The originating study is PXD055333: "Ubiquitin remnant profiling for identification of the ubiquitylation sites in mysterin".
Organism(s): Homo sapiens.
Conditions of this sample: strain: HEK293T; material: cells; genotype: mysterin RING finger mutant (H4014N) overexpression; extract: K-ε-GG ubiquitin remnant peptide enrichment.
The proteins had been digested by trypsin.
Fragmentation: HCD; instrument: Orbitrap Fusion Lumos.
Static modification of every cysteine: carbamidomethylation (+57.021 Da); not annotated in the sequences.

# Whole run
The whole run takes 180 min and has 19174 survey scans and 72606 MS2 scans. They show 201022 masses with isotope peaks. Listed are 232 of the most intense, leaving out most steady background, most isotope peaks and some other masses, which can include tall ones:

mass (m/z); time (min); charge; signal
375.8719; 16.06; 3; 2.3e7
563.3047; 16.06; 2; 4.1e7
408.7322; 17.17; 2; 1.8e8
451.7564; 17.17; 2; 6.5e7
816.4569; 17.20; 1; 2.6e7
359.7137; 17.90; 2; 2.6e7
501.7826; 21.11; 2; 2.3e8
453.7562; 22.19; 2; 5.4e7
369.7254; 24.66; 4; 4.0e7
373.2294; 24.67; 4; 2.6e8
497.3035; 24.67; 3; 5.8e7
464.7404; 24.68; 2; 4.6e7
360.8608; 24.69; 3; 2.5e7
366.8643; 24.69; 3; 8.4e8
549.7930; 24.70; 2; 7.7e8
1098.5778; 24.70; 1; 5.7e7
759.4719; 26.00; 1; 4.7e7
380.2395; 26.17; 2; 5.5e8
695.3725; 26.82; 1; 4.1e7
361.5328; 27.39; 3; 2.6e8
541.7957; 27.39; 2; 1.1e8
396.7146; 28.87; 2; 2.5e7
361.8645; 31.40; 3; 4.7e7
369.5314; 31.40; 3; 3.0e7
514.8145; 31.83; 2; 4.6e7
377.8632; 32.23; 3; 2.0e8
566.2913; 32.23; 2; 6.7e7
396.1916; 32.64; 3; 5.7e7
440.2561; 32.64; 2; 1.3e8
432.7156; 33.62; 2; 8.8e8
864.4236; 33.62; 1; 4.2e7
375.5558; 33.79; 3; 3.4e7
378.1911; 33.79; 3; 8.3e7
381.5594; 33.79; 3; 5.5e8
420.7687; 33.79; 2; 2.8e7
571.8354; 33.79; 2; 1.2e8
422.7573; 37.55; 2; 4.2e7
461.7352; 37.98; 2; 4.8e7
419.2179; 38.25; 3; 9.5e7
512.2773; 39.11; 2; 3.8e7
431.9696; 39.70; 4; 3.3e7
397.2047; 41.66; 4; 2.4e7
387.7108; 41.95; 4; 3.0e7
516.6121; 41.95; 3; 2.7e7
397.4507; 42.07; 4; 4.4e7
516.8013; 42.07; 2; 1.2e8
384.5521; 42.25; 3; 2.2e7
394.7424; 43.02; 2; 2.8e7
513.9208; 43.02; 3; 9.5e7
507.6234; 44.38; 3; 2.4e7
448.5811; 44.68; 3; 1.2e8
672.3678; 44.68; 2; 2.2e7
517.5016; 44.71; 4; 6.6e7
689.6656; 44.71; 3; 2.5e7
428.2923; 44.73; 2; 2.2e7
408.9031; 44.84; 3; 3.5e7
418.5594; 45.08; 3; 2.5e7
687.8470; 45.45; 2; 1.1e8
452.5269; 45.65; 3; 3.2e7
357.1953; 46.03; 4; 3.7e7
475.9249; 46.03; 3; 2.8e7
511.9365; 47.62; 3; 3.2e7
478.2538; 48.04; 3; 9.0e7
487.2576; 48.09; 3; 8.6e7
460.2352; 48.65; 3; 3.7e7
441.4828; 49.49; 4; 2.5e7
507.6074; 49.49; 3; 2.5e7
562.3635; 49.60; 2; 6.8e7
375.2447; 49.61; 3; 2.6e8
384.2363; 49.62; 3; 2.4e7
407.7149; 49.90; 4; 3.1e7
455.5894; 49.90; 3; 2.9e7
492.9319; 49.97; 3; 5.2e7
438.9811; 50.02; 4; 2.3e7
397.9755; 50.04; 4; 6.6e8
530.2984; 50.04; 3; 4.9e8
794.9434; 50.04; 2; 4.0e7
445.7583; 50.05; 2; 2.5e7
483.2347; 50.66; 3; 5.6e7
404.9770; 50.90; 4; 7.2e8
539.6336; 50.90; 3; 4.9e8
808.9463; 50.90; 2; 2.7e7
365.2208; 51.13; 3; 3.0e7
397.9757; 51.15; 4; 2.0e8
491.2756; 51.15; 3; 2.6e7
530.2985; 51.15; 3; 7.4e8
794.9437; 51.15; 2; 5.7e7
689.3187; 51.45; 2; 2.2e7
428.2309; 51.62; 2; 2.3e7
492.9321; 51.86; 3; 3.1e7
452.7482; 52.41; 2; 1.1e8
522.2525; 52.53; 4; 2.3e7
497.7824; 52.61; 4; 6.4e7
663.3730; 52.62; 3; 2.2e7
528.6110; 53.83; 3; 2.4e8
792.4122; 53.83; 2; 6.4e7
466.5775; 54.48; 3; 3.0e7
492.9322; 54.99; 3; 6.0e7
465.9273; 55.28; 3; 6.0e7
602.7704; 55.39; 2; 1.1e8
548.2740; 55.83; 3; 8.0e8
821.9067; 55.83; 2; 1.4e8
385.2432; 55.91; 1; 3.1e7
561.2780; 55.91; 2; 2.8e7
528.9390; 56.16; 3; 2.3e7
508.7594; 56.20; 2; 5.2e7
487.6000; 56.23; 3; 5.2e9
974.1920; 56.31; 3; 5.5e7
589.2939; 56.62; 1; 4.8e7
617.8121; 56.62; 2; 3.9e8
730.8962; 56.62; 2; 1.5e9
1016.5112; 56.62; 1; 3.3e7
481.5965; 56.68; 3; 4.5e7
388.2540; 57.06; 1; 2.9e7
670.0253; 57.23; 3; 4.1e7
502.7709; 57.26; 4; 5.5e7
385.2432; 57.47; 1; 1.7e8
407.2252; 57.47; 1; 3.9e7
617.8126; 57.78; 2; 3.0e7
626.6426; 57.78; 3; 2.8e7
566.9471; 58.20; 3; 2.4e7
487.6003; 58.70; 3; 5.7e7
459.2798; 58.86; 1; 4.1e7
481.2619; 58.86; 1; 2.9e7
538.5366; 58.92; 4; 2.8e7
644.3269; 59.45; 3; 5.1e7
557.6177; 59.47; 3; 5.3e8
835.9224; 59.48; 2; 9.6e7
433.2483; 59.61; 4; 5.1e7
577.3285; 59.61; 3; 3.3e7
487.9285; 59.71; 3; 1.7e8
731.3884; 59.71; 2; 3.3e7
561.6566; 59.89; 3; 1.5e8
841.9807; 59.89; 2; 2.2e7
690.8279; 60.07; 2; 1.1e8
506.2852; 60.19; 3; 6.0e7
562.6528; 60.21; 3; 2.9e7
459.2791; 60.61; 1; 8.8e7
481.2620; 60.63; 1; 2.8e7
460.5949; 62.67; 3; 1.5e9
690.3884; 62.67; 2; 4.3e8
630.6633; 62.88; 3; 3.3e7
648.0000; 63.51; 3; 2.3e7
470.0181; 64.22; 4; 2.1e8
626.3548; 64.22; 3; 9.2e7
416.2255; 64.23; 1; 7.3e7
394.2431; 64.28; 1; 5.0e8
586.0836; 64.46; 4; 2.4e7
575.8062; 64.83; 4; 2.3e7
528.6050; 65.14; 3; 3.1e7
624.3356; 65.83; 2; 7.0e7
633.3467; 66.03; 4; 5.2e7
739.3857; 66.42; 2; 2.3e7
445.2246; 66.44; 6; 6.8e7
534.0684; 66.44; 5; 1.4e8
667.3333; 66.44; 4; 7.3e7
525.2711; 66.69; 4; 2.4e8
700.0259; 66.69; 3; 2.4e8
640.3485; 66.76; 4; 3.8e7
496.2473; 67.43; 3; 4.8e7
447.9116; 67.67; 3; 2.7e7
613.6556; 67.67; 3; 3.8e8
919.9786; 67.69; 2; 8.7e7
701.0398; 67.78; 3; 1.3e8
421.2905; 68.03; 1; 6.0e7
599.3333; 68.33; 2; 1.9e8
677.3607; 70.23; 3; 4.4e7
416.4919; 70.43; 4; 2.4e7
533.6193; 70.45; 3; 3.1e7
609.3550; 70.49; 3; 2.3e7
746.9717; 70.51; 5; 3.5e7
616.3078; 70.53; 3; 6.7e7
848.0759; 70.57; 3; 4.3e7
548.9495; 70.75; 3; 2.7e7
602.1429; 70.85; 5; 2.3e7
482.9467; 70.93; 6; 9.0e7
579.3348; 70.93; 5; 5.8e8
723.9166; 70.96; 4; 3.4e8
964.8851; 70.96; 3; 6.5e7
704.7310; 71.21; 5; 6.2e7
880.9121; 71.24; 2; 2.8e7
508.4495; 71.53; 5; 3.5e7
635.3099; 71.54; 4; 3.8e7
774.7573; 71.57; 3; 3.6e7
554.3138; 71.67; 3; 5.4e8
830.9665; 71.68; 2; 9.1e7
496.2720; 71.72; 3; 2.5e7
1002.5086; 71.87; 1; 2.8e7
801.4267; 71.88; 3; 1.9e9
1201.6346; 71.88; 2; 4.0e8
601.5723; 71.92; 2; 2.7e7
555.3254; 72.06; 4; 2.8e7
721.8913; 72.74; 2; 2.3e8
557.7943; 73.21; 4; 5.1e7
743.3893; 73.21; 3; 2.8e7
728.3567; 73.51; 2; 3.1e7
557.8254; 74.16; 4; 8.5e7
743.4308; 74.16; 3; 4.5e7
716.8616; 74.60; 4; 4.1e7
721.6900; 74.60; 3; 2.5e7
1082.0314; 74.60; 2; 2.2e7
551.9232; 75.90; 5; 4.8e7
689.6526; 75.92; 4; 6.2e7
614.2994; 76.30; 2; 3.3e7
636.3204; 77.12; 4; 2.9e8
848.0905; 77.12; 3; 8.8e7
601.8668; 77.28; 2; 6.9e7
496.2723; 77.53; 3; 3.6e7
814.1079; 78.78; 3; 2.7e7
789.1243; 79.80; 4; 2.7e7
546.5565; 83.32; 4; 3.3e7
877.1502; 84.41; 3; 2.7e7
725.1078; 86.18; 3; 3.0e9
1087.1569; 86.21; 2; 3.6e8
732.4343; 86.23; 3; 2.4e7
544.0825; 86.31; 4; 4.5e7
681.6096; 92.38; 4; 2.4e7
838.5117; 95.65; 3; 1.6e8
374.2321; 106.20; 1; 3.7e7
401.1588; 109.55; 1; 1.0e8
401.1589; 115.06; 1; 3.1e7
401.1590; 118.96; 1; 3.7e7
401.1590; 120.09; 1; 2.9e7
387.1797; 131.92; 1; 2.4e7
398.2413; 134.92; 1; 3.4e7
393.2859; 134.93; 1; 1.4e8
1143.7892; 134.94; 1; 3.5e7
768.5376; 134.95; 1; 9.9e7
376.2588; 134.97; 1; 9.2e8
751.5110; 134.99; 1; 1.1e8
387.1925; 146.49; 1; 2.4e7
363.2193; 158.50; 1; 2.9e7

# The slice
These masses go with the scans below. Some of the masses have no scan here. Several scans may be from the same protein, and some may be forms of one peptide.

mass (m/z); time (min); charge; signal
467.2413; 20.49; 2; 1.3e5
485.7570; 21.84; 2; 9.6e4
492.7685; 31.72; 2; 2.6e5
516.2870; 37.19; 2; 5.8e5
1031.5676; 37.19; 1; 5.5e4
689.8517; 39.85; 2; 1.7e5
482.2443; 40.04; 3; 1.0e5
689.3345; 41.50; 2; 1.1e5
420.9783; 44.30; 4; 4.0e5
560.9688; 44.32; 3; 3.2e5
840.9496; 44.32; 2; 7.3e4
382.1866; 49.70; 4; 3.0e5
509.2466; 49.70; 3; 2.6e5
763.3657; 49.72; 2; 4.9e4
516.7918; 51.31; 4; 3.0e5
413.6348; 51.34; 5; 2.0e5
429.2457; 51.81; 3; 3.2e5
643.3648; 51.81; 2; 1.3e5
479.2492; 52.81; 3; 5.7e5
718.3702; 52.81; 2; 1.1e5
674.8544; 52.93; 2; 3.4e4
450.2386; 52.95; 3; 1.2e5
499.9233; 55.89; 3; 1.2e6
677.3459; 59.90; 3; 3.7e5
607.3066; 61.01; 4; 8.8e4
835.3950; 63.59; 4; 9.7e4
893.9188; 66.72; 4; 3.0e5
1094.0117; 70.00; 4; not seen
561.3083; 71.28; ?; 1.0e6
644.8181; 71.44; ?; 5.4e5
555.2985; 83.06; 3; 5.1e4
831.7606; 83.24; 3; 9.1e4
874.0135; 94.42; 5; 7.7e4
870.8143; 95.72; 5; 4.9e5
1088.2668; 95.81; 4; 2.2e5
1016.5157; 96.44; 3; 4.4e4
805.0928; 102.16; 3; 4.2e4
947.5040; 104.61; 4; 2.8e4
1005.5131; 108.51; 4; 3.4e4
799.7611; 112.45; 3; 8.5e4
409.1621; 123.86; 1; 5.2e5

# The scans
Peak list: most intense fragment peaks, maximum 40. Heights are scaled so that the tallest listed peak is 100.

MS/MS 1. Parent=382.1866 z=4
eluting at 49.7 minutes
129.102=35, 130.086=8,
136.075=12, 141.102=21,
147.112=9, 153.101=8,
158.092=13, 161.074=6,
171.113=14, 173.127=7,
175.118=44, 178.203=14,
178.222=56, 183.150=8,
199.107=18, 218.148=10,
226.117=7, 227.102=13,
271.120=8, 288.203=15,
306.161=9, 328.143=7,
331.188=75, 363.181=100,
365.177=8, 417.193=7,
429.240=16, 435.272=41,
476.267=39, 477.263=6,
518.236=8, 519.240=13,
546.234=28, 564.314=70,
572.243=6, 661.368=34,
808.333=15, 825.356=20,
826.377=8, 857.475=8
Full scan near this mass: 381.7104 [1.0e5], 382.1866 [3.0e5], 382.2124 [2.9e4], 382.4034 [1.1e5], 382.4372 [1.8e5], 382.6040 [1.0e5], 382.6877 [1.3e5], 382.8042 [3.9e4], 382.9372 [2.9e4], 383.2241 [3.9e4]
Peptide: MREEFDK(+114.04)IGMR
Estimated confidence: 99%
From: Cleavage and polyadenylation specificity factor subunit 5 (NUDT21, O43809)
Fragment matches: 158.092 y1-NH3+ | 175.118 y1+ | 271.120 b2-NH3+ | 306.161 y2+ | 363.181 y3+ | 417.193 b3+ | 476.267 y4+ | 546.234 b4+ | 808.333 b6+

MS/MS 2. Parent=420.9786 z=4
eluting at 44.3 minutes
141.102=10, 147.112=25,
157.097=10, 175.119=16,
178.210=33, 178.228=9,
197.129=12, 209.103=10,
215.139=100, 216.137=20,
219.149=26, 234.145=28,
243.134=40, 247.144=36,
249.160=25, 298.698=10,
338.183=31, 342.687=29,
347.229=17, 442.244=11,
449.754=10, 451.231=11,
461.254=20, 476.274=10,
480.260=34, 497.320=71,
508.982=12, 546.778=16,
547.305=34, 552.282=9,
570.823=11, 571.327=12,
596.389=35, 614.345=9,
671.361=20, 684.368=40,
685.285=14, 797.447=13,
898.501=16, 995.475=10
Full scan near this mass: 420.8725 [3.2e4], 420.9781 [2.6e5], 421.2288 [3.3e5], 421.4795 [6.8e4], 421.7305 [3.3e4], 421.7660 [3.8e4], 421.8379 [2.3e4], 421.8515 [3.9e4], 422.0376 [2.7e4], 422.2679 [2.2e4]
Peptide: LEPSNK(+114.04)TIHAELSK
Estimated confidence: 99%
From: Peptidyl-prolyl cis-trans isomerase FKBP8 (FKBP8, Q14318)
Fragment matches: 147.112 y1+ | 209.103 int HA | 215.139 a2+ | 216.137 y2-H2O+ | 234.145 y2+ | 243.134 b2+ | 342.687 y6++ | 347.229 y3+ | 449.754 y8++ | 451.231 int IHAE | 476.274 y4+ | 480.260 y12+++ | 547.305 y5+ | 570.823 y9++ | 571.327 y9++ isotope | 671.361 y11++ | 684.368 y6+ | 797.447 y7+ | 898.501 y8+

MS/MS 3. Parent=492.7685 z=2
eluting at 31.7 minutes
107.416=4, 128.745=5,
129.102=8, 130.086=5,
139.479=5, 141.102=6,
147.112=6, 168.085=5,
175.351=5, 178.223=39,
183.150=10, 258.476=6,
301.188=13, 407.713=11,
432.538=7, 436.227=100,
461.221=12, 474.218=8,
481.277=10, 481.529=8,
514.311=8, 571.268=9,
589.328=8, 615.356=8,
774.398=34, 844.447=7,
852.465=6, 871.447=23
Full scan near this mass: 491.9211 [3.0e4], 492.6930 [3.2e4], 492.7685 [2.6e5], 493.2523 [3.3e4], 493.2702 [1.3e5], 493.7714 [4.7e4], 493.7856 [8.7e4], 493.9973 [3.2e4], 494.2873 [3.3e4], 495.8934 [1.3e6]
Peptide: LPAK(+114.04)CPGK
Estimated confidence: 99%
From: Peptidyl-prolyl cis-trans isomerase FKBP8 (FKBP8, Q14318)
Fragment matches: 129.102 y1-H2O+ | 130.086 y1-NH3+ | 147.112 y1+ | 183.150 a2+ | 301.188 y3+ | 436.227 y7++ | 461.221 y4+ | 571.268 int PAK(+114.04)C | 774.398 y6+ | 871.447 y7+

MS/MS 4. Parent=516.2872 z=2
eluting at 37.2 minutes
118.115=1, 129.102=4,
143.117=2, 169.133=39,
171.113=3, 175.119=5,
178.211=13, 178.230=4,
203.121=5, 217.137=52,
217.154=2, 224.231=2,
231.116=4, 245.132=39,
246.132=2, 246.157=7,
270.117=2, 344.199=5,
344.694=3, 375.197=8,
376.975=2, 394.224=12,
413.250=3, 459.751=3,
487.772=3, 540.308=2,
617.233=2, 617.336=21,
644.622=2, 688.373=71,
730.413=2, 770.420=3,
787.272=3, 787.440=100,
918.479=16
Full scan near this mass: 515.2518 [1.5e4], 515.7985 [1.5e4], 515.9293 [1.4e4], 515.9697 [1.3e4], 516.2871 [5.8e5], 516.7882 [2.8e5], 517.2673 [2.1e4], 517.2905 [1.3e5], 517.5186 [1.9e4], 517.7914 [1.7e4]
Peptide: LMVAK(+114.04)EAR
Estimated confidence: 99%
From: Signal recognition particle 9 kDa protein (SRP9, P49458)
Fragment matches: 143.117 int VA-CO | 171.113 int VA | 175.119 y1+ | 203.121 int MV-CO | 217.137 a2+ | 231.116 int MV | 245.132 b2+ | 246.157 y2+ | 344.199 b3+ | 344.694 y5++ | 375.197 y3+ | 394.224 y6++ | 413.250 int VAK(+114.04) | 617.336 y4+ | 688.373 y5+ | 770.420 y6-NH3+ | 787.440 y6+ | 918.479 y7+

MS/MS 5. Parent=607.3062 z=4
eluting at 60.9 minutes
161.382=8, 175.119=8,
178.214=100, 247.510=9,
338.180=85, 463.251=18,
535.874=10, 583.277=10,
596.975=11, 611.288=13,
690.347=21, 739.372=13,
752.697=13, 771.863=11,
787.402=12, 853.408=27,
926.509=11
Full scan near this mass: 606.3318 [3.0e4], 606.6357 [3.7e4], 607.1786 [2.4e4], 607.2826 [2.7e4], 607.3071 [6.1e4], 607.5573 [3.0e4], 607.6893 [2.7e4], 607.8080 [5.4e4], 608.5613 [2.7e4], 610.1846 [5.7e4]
Peptide: GGRPNEIEPPPPEMPPWQK(+114.04)R
Estimated confidence: 90%
From: Protein FAM98B (FAM98B, Q52LJ0) (or a close relative)
Fragment matches: 175.119 y1+ | 463.251 y6++ | 611.288 b6+ | 690.347 y10++ | 787.402 y12++ | 853.408 b8+

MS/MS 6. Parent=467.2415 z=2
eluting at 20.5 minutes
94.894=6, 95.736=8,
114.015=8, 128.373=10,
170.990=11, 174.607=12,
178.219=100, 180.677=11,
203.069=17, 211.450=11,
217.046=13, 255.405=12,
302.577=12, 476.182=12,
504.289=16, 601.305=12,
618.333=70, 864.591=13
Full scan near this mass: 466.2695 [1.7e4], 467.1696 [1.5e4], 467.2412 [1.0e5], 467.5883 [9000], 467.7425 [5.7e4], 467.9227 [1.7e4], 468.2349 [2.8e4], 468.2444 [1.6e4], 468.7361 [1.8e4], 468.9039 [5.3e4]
Peptide: DSLNSK(+114.04)R
Estimated confidence: 99%
From: Gap junction gamma-1 protein (GJC1, P36383)
Fragment matches: 203.069 b2+ | 504.289 y3+ | 601.305 y4-NH3+ | 618.333 y4+

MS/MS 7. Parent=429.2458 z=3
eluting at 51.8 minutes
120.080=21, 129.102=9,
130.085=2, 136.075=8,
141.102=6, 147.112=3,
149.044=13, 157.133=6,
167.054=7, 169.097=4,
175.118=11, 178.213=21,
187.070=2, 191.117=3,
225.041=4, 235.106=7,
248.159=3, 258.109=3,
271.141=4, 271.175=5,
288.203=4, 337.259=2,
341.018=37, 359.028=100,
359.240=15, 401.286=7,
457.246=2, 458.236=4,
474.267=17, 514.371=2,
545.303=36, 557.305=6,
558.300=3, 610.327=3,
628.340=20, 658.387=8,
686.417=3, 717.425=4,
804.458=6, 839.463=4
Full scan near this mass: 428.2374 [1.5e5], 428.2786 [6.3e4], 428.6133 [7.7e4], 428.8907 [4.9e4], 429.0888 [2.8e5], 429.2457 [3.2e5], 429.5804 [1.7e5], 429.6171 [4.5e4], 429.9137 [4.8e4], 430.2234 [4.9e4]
Peptide: SK(+114.04)GAVAIADAIR
Estimated confidence: 99%
From: Ran GTPase-activating protein 1 (RANGAP1, P46060)
Fragment matches: 175.118 y1+ | 258.109 int ADA | 271.175 y2-NH3+ | 288.203 y2+ | 359.240 y3+ | 458.236 b4+ | 474.267 y4+ | 545.303 y5+ | 557.305 b5+ | 610.327 b6-H2O+ | 628.340 b6+ | 658.387 y6+

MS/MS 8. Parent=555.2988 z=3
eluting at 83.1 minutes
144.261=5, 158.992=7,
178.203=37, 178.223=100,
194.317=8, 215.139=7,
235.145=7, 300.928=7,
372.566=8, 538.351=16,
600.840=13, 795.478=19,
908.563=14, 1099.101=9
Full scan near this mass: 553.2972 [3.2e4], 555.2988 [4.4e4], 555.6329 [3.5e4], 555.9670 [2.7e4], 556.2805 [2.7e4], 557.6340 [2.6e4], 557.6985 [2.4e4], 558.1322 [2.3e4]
Peptide: GGSYVYELSAVLIHR
Estimated confidence: 90%
From: Ubiquitin carboxyl-terminal hydrolase 48 (USP48, Q86UV5)
Fragment matches: 538.351 y4+ | 600.840 y10++ | 795.478 y7+ | 908.563 y8+

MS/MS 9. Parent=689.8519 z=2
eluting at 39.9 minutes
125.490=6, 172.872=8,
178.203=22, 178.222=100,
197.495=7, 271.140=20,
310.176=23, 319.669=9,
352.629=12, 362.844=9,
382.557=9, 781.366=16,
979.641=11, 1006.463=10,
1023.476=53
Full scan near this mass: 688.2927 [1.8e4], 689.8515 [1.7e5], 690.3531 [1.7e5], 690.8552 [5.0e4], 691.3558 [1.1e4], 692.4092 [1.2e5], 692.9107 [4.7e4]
Peptide: LK(+114.04)NQLNEDYK
Estimated confidence: 90%
From: Ubiquitin carboxyl-terminal hydrolase 48 (USP48, Q86UV5)
Fragment matches: 310.176 y2+ | 781.366 y6+ | 1006.463 y8-NH3+ | 1023.476 y8+

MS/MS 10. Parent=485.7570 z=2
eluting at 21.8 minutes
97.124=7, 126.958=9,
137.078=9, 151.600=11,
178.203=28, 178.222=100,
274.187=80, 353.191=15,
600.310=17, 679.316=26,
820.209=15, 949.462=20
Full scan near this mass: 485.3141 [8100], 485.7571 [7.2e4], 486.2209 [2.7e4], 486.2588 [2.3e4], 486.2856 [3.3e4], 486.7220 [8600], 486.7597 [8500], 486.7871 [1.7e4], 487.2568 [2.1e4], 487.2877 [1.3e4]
Peptide: QK(+114.04)NPDVR
Estimated confidence: 90%
From: Ubiquitin carboxyl-terminal hydrolase 48 (USP48, Q86UV5)
Fragment matches: 274.187 y2+ | 353.191 b2-H2O+ | 600.310 y5+ | 679.316 b5-H2O+

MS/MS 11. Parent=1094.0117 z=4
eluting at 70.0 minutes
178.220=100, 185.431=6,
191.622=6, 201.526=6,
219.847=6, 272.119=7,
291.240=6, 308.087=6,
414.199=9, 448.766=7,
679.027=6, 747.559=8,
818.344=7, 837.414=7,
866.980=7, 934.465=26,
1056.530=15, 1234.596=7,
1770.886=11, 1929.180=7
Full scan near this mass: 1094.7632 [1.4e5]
Peptide: AAEAAASAYYNPGNPHNVYMPTSQPPPPPYYPPEDKK(+114.04)TQ
Estimated confidence: 30%
Not ruled out: AAEAAASAYYNPGNPHNVYMPTSQPPPPPYYPPEDK(+114.04)KTQ [30%]
From: WW domain-binding protein 2 (WBP2, Q969T9), if the peptide is right
Fragment matches for the first candidate: 414.199 b5+ | 837.414 y13++ | 934.465 y15++ | 1056.530 y8+ | 1770.886 y14+

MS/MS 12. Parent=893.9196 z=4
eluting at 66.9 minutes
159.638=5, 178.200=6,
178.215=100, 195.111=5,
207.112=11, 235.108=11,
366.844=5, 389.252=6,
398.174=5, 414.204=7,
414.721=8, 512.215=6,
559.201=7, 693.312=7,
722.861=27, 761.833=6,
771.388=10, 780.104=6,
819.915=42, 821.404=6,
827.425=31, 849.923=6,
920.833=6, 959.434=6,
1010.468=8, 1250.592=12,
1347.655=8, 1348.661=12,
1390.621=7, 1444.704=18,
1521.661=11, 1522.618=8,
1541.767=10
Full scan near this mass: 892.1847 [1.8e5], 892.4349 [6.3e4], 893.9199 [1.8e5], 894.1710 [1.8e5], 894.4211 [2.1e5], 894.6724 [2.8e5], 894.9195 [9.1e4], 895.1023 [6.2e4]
Peptide: AYYNPGNPHNVYMPTSQPPPPPYYPPEDK(+114.04)K
Estimated confidence: 90%
From: WW domain-binding protein 2 (WBP2, Q969T9)
Fragment matches: 195.111 int PP | 207.112 a2+ | 235.108 b2+ | 389.252 y2+ | 398.174 b3+ | 512.215 b4+ | 722.861 y11++ | 771.388 y12++ | 819.915 y13++ | 827.425 y6+ | 1250.592 y9+ | 1347.655 y10+ | 1348.661 y22++ | 1390.621 b12+ | 1444.704 y11+ | 1521.661 b13+ | 1541.767 y12+

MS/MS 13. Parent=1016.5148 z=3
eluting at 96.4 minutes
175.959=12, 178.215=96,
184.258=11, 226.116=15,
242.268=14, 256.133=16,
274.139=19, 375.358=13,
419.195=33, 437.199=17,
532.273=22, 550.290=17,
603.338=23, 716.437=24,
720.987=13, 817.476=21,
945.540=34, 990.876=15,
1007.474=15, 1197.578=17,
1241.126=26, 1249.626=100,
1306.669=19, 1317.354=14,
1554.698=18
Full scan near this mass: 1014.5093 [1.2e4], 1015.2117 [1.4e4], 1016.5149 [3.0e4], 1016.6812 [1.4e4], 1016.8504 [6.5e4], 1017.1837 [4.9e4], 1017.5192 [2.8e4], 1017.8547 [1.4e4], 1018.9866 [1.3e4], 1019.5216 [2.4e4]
Peptide: TATYLPEVAK(+114.04)EQDWDQIQTIDSLLR
Estimated confidence: 90%
From: AMMECR1-like protein (AMMECR1L, Q6DCA0)
Fragment matches: 256.133 b3-H2O+ | 274.139 b3+ | 419.195 b4-H2O+ | 437.199 b4+ | 532.273 b5-H2O+ | 550.290 b5+ | 603.338 y5+ | 716.437 y6+ | 817.476 y7+ | 945.540 y8+ | 1241.126 y20-NH3++ | 1249.626 y20++

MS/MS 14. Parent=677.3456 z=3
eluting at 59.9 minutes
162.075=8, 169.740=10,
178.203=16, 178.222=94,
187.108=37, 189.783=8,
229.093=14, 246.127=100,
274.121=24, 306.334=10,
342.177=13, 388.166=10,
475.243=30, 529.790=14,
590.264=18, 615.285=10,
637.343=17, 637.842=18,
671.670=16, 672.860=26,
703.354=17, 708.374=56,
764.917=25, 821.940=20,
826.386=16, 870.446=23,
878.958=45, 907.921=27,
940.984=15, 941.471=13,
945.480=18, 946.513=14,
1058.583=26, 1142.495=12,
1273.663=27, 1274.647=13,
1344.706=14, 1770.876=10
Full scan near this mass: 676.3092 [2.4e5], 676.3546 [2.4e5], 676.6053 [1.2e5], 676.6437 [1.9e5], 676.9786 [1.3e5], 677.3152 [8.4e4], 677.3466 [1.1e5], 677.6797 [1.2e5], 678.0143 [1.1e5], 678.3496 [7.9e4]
Peptide: CLNNLAASQLK(+114.04)LDHYR
Estimated confidence: 99%
From: Peptidyl-prolyl cis-trans isomerase FKBP8 (FKBP8, Q14318)
Fragment matches: 229.093 int NN | 246.127 a2+ | 274.121 b2+ | 342.177 int LNN | 388.166 b3+ | 475.243 y3+ | 529.790 y7++ | 590.264 y4+ | 615.285 b5+ | 637.343 y9++ | 637.842 y9++ isotope | 671.670 precursor-NH3+++ | 672.860 y10++ | 703.354 y5+ | 708.374 y11++ | 764.917 y12++ | 821.940 y13++ | 826.386 b8-H2O+ | 870.446 y14-NH3++ | 878.958 y14++ | 945.480 y6+ | 1058.583 y7+ | 1273.663 y9+ | 1344.706 y10+

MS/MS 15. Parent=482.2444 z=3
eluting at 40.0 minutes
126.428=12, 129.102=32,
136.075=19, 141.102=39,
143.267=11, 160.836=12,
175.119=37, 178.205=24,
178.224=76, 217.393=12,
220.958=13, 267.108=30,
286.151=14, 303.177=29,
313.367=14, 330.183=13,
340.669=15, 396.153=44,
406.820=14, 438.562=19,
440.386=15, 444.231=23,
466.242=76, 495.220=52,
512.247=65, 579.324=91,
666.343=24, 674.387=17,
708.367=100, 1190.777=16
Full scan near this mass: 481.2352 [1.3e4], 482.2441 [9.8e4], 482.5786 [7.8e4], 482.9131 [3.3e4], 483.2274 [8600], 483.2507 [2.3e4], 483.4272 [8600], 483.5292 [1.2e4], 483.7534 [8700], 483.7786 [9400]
Peptide: HEEVK(+114.04)ELYQR
Estimated confidence: 99%
From: Ubiquitin carboxyl-terminal hydrolase 48 (USP48, Q86UV5)
Fragment matches: 136.075 imm Y | 175.119 y1+ | 267.108 b2+ | 286.151 y2-NH3+ | 303.177 y2+ | 396.153 b3+ | 466.242 y3+ | 495.220 b4+ | 579.324 y4+ | 708.367 y5+

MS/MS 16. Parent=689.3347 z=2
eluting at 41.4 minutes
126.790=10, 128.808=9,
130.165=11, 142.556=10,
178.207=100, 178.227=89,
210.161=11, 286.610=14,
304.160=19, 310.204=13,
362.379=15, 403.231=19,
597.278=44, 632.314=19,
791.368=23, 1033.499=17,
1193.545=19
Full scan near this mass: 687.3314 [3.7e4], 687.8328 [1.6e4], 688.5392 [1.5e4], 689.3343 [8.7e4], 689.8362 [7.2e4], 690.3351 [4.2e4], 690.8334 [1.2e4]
Peptide: ALCK(+114.04)ECVVER
Estimated confidence: 99%
From: Ubiquitin carboxyl-terminal hydrolase 48 (USP48, Q86UV5)
Fragment matches: 304.160 y2+ | 403.231 y3+ | 597.278 y8++ | 791.368 y6+ | 1033.499 y7+ | 1193.545 y8+

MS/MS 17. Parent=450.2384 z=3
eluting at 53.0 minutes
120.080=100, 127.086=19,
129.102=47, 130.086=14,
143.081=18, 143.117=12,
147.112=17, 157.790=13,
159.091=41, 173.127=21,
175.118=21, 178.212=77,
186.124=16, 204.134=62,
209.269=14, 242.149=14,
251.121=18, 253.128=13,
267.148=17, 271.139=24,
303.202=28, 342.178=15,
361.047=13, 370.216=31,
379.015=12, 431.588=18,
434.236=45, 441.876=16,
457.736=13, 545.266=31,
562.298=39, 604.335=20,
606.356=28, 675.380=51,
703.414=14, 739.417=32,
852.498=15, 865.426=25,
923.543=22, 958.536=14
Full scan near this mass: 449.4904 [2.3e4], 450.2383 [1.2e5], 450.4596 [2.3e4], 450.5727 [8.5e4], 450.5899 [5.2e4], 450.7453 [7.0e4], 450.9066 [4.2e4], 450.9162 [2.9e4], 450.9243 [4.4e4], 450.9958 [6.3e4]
Peptide: AAVK(+114.04)GDGFWVGK
Estimated confidence: 99%
From: a variant or close relative of Ubiquitin carboxyl-terminal hydrolase 48 (USP48, Q86UV5)
Fragment matches: 120.080 imm F | 129.102 y1-H2O+ | 130.086 y1-NH3+ | 143.081 b2+ | 147.112 y1+ | 159.091 imm W | 186.124 y2-H2O+ | 204.134 y2+ | 242.149 b3+ | 303.202 y3+

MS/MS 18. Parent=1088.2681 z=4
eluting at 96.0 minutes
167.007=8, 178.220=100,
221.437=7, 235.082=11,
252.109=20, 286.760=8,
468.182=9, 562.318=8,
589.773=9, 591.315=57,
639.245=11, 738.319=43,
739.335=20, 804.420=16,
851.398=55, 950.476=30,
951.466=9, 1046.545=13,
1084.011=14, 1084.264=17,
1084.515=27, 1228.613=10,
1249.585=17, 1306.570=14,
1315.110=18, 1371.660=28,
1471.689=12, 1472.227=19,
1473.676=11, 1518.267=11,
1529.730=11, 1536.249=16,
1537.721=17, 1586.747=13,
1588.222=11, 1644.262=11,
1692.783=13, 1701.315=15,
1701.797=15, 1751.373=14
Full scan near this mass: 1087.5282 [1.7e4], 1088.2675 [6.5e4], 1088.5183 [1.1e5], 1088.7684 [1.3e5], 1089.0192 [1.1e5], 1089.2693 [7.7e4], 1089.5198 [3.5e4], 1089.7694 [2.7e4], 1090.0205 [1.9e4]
Peptide: NHSEGGGVIVNNTESILMSYDHVELTFNDMK(+114.04)NVPEAFK
Estimated confidence: 90%
From: WW domain-binding protein 2 (WBP2, Q969T9)
Fragment matches: 235.082 b2-NH3+ | 252.109 b2+ | 468.182 b4+ | 589.773 b12++ | 591.315 y5+ | 639.245 b7+ | 738.319 b8+ | 739.335 b15-H2O++ | 804.420 y7+ | 851.398 b9+ | 950.476 b10+ | 1046.545 y8+ | 1084.011 precursor-NH3++++ | 1084.264 precursor-NH3++++ isotope | 1084.515 precursor-NH3++++ 2nd isotope | 1249.585 y20++ | 1306.570 y21-NH3++ | 1315.110 y21++ | 1371.660 y22++ | 1471.689 y24++ | 1529.730 b28++ | 1536.249 y25++ | 1586.747 y26++ | 1644.262 b30-NH3++

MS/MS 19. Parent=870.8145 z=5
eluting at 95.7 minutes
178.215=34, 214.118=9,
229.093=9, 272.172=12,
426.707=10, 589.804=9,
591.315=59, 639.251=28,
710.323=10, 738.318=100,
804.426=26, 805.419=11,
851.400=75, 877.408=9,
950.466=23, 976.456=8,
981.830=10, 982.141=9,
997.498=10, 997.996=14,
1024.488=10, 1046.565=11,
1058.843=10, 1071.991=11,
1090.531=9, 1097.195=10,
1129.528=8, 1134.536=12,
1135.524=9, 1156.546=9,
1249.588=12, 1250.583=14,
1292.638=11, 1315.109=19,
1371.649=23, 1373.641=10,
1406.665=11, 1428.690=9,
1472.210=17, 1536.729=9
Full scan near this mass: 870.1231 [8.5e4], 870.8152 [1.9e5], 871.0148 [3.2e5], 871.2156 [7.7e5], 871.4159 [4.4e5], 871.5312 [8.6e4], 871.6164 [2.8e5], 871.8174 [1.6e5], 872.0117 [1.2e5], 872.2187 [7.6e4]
The same neutral mass as scan 18, in a different charge state and at about the same time. The peaks in common include scan 18's b9+, b10+, y5+, y7+, y8+, y20++, y21++ and y22++.
Peptide: NHSEGGGVIVNNTESILMSYDHVELTFNDMK(+114.04)NVPEAFK
Estimated confidence: 90%
From: WW domain-binding protein 2 (WBP2, Q969T9)
Fragment matches: 214.118 int VN | 229.093 int NN | 591.315 y5+ | 639.251 b7+ | 710.323 a8+ | 738.318 b8+ | 804.426 y7+ | 851.400 b9+ | 950.466 b10+ | 982.141 b27+++ | 1024.488 y25+++ | 1046.565 y8+ | 1249.588 y20++ | 1292.638 y10+ | 1315.109 y21++ | 1371.649 y22++ | 1406.665 y11+ | 1536.729 y12-NH3+

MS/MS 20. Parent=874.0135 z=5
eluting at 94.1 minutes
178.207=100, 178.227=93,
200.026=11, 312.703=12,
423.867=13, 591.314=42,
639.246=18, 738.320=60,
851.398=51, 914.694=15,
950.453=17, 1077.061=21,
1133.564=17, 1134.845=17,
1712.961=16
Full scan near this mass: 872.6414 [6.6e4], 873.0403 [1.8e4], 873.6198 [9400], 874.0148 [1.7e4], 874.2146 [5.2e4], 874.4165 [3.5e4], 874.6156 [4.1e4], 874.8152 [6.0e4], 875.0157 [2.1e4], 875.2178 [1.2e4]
Peptide: NHSEGGGVIVNNTESILMSYDHVELTFNDM(+15.99)K(+114.04)NVPEAFK
Estimated confidence: 30%
Not ruled out: NHSEGGGVIVNNTESILM(+15.99)SYDHVELTFNDMK(+114.04)NVPEAFK [30%]
From: WW domain-binding protein 2 (WBP2, Q969T9), if the peptide is right
Fragment matches for the first candidate: 591.314 y5+ | 639.246 b7+ | 738.320 b8+ | 851.398 b9+ | 950.453 b10+

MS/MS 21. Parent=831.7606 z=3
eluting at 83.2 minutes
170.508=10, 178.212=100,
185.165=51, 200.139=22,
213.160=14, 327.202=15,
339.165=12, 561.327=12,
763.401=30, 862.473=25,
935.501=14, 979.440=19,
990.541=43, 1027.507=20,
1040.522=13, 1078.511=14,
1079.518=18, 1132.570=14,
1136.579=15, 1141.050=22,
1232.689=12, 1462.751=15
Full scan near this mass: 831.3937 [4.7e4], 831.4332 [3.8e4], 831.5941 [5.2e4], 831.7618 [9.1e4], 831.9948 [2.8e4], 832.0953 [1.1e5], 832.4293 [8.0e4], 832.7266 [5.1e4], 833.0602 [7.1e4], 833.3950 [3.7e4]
Peptide: VINLNDNTFTEK(+114.04)GAVAMAETLK
Estimated confidence: 90%
From: Ran GTPase-activating protein 1 (RANGAP1, P46060)
Fragment matches: 185.165 a2+ | 213.160 b2+ | 327.202 b3+ | 561.327 y5+ | 763.401 y7+ | 862.473 y8+ | 990.541 y10+ | 1027.507 y18++ | 1132.570 b10+ | 1141.050 y20++ | 1232.689 y11+ | 1462.751 y13+

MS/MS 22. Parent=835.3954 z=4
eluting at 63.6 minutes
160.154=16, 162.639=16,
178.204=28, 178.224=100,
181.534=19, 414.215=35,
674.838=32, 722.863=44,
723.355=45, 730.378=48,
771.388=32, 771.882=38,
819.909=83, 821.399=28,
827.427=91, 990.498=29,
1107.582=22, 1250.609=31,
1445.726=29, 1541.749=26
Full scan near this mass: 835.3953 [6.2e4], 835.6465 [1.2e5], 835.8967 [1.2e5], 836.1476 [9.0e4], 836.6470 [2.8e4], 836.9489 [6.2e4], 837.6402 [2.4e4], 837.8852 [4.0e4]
Relative to scan 12, this peptide measures about 234.10 Da lighter. The peaks in common include scan 12's y6+, y9+, y11++, y12+, y12++ and y13++.
Peptide: YNPGNPHNVYMPTSQPPPPPYYPPEDK(+114.04)K
Estimated confidence: 65%
Not ruled out: YNPGNPHNVYMPTSQPPPPPYYPPEDKK(+114.04) [25%]
From: WW domain-binding protein 2 (WBP2, Q969T9)
Fragment matches for the first candidate: 414.215 y6++ | 722.863 y11++ | 730.378 y5+ | 771.388 y12++ | 771.882 y12++ isotope | 819.909 y13++ | 827.427 y6+ | 990.498 y7+ | 1250.609 y9+ | 1541.749 y12+

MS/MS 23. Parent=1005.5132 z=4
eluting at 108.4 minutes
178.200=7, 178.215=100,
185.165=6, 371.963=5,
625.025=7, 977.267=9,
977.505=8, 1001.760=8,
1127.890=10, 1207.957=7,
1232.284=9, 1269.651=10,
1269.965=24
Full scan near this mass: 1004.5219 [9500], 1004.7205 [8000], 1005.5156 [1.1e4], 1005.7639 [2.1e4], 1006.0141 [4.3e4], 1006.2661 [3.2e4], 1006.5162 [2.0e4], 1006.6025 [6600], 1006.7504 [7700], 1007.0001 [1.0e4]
Peptide: no reliable match

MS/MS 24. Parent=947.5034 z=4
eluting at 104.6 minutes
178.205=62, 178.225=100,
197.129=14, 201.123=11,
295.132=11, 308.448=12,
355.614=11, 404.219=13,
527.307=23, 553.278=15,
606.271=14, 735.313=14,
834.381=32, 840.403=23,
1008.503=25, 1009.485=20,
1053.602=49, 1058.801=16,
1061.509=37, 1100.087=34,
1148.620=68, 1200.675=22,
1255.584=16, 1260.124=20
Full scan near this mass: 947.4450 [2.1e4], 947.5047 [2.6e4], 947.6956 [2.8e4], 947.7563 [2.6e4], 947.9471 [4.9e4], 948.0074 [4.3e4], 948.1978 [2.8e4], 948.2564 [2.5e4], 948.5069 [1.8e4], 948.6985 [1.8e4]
Peptide: ILDPNTGEPAPVLSSPPPADVSTFLAFPSPEK(+114.04)LLR
Estimated confidence: 60%
From: Ran GTPase-activating protein 1 (RANGAP1, P46060), if the peptide is right
Fragment matches: 527.307 y8++ | 840.403 b8+ | 1008.503 b10+ | 1053.602 y8+ | 1100.087 y19++ | 1148.620 y20++ | 1200.675 y9+

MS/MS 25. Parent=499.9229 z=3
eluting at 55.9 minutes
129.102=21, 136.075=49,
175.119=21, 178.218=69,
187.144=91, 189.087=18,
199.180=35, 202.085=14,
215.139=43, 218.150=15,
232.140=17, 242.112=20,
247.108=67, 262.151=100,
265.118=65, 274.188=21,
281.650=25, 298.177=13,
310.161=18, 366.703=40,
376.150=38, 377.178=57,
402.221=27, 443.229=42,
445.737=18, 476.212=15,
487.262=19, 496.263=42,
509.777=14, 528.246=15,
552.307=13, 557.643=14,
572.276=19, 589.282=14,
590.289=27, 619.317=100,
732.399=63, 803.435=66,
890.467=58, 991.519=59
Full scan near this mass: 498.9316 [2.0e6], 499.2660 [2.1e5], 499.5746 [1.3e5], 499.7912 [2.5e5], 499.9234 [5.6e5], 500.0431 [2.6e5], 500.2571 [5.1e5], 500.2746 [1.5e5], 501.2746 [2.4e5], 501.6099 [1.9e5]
Peptide: EYTLTSALK(+114.04)DSR
Estimated confidence: 99%
From: AMMECR1-like protein (AMMECR1L, Q6DCA0) (or a close relative)
Fragment matches: 136.075 imm Y | 175.119 y1+ | 187.144 int TL-CO | 189.087 int TS | 215.139 int TL | 262.151 y2+ | 265.118 a2+ | 310.161 y4++ | 366.703 y5++ | 376.150 b3-H2O+ | 377.178 y3+ | 402.221 y6++ | 445.737 y7++ | 496.263 y8++ | 619.317 y4+ | 732.399 y5+ | 803.435 y6+ | 890.467 y7+ | 991.519 y8+

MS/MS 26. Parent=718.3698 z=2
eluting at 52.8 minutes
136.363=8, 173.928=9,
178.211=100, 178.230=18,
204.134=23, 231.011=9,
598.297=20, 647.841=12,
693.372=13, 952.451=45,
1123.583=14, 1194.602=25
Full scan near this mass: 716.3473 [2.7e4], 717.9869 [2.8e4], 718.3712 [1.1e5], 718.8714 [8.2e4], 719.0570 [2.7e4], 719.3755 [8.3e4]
Peptide: AAVK(+114.04)GSDGFWVGK
Estimated confidence: 90%
From: Ubiquitin carboxyl-terminal hydrolase 48 (USP48, Q86UV5)
Fragment matches: 204.134 y2+ | 693.372 y6+ | 952.451 y9+ | 1194.602 y10+

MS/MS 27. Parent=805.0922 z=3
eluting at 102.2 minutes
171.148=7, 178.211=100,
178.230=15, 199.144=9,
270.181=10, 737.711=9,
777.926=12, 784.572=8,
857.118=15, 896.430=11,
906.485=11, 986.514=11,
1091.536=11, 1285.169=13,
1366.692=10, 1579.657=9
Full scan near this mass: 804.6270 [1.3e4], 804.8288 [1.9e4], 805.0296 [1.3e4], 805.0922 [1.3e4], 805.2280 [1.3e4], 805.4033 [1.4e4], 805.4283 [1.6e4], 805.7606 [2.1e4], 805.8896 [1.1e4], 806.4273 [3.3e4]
Peptide: VVAFGQWAGVAGM(+15.99)INILHGMGLR
Estimated confidence: 30%
Not ruled out: VVAFGQWAGVAGMINILHGM(+15.99)GLR [25%]
From: Alpha-aminoadipic semialdehyde synthase, mitochondrial (AASS, Q9UDR5), if the peptide is right
Fragment matches for the first candidate: 171.148 a2+ | 199.144 b2+ | 270.181 b3+ | 777.926 y15++ | 906.485 y17++

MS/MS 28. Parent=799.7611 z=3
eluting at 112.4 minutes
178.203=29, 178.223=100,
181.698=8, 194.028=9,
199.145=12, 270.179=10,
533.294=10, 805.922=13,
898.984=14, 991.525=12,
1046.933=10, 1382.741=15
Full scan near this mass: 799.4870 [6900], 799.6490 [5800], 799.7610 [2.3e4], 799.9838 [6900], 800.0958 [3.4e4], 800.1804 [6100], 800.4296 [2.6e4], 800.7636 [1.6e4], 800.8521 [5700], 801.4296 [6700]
Peptide: VVAFGQWAGVAGMINILHGMGLR
Estimated confidence: 60%
From: Alpha-aminoadipic semialdehyde synthase, mitochondrial (AASS, Q9UDR5), if the peptide is right
Fragment matches: 199.145 b2+ | 270.179 b3+ | 533.294 y5+ | 1382.741 y13+

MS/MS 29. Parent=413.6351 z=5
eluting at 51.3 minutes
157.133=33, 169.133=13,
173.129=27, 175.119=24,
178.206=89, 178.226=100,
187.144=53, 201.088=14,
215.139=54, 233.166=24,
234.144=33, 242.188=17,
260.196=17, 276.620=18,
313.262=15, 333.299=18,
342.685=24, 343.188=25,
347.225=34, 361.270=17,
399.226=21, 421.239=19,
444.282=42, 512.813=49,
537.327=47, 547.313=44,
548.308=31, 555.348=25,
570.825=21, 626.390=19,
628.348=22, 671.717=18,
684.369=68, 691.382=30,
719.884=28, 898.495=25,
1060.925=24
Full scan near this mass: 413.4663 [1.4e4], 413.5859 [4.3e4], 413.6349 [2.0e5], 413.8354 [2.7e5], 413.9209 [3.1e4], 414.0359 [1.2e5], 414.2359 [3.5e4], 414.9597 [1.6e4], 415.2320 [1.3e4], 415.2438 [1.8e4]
Against scan 2, this peptide measures about 383.25 Da heavier. Shared peaks include scan 2's y2+, y3+, y5+, y6+, y6++, y8+ and y9++. Shifted by that mass: scan 2's b2+ to 626.390 (b6+ here).
Peptide: AALKLEPSNK(+114.04)TIHAELSK
Estimated confidence: 90%
From: Peptidyl-prolyl cis-trans isomerase FKBP8 (FKBP8, Q14318)
Fragment matches: 234.144 y2+ | 342.685 y6++ | 347.225 y3+ | 399.226 y7++ | 547.313 y5+ | 570.825 y9++ | 626.390 b6+ | 684.369 y6+ | 719.884 y12++ | 898.495 y8+

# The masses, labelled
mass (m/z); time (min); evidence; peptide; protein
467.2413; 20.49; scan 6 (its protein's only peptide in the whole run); DSLNSK(+114.04)R; GJC1 (rests on one peptide)
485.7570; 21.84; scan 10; QK(+114.04)NPDVR; USP48
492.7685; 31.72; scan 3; LPAK(+114.04)CPGK; FKBP8
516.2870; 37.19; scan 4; LMVAK(+114.04)EAR; SRP9
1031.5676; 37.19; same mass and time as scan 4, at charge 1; LMVAK(+114.04)EAR; SRP9
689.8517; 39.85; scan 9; LK(+114.04)NQLNEDYK; USP48
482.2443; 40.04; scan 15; HEEVK(+114.04)ELYQR; USP48
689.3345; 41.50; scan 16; ALCK(+114.04)ECVVER; USP48
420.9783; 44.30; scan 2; LEPSNK(+114.04)TIHAELSK; FKBP8
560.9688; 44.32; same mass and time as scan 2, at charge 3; LEPSNK(+114.04)TIHAELSK; FKBP8
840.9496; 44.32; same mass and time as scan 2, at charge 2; LEPSNK(+114.04)TIHAELSK; FKBP8
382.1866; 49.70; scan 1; MREEFDK(+114.04)IGMR; NUDT21
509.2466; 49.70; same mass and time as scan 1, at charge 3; MREEFDK(+114.04)IGMR; NUDT21
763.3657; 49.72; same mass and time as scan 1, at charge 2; MREEFDK(+114.04)IGMR; NUDT21
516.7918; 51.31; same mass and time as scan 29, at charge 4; AALKLEPSNK(+114.04)TIHAELSK; FKBP8
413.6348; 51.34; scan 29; AALKLEPSNK(+114.04)TIHAELSK; FKBP8
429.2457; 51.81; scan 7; SK(+114.04)GAVAIADAIR; RANGAP1
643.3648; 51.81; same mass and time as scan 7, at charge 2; SK(+114.04)GAVAIADAIR; RANGAP1
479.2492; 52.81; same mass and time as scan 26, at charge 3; AAVK(+114.04)GSDGFWVGK; USP48
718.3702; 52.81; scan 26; AAVK(+114.04)GSDGFWVGK; USP48
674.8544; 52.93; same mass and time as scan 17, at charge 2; AAVK(+114.04)GDGFWVGK; a variant or close relative of USP48
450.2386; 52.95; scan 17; AAVK(+114.04)GDGFWVGK; a variant or close relative of USP48
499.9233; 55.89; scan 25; EYTLTSALK(+114.04)DSR; AMMECR1L (or a close relative)
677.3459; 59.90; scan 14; CLNNLAASQLK(+114.04)LDHYR; FKBP8
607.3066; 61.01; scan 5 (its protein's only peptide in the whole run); GGRPNEIEPPPPEMPPWQK(+114.04)R; FAM98B (or a close relative) (rests on one peptide)
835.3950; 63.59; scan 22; YNPGNPHNVYMPTSQPPPPPYYPPEDK(+114.04)K (site uncertain); WBP2
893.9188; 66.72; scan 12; AYYNPGNPHNVYMPTSQPPPPPYYPPEDK(+114.04)K; WBP2
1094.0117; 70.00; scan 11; AAEAAASAYYNPGNPHNVYMPTSQPPPPPYYPPEDKK(+114.04)TQ (only a guess); WBP2, if the peptide is right
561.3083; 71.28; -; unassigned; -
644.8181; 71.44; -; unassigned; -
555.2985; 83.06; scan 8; GGSYVYELSAVLIHR; USP48
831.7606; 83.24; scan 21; VINLNDNTFTEK(+114.04)GAVAMAETLK; RANGAP1
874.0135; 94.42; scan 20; NHSEGGGVIVNNTESILMSYDHVELTFNDM(+15.99)K(+114.04)NVPEAFK (only a guess); WBP2, if the peptide is right
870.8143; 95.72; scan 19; NHSEGGGVIVNNTESILMSYDHVELTFNDMK(+114.04)NVPEAFK; WBP2
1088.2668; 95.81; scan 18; NHSEGGGVIVNNTESILMSYDHVELTFNDMK(+114.04)NVPEAFK; WBP2
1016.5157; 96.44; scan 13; TATYLPEVAK(+114.04)EQDWDQIQTIDSLLR; AMMECR1L
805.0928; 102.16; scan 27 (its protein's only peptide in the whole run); VVAFGQWAGVAGM(+15.99)INILHGMGLR (only a guess); AASS, if the peptide is right (rests on one peptide)
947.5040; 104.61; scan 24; ILDPNTGEPAPVLSSPPPADVSTFLAFPSPEK(+114.04)LLR (uncertain); RANGAP1, if the peptide is right
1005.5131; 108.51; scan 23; unassigned; -
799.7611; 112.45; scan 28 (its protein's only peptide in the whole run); VVAFGQWAGVAGMINILHGMGLR (uncertain); AASS, if the peptide is right (rests on one peptide)
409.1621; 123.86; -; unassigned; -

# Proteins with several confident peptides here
- Scans 2, 3, 14 and 29: 4 peptides of Peptidyl-prolyl cis-trans isomerase FKBP8 (FKBP8, Q14318). These scans cover residues 274-289, 331-348 and 374-381 of its 412 residues.
- Scans 7 and 21: 2 peptides of Ran GTPase-activating protein 1 (RANGAP1, P46060). These scans cover residues 240-261 and 278-289 of its 587 residues. Scan 24 may belong here too.
- Scans 8, 9, 10, 15, 16, 17 and 26: 7 peptides of Ubiquitin carboxyl-terminal hydrolase 48 (USP48, Q86UV5) or of its close relatives.
- Scans 12, 18, 19 and 22: 3 peptides of WW domain-binding protein 2 (WBP2, Q969T9). These scans cover residues 6-43 and 230-259 of its 261 residues. Scans 11 and 20 may belong here too.
- Scans 13 and 25: 2 peptides of AMMECR1-like protein (AMMECR1L, Q6DCA0). These scans cover residues 168-179 and 230-254 of its 310 residues. 1 of the peptides could also come from a close relative.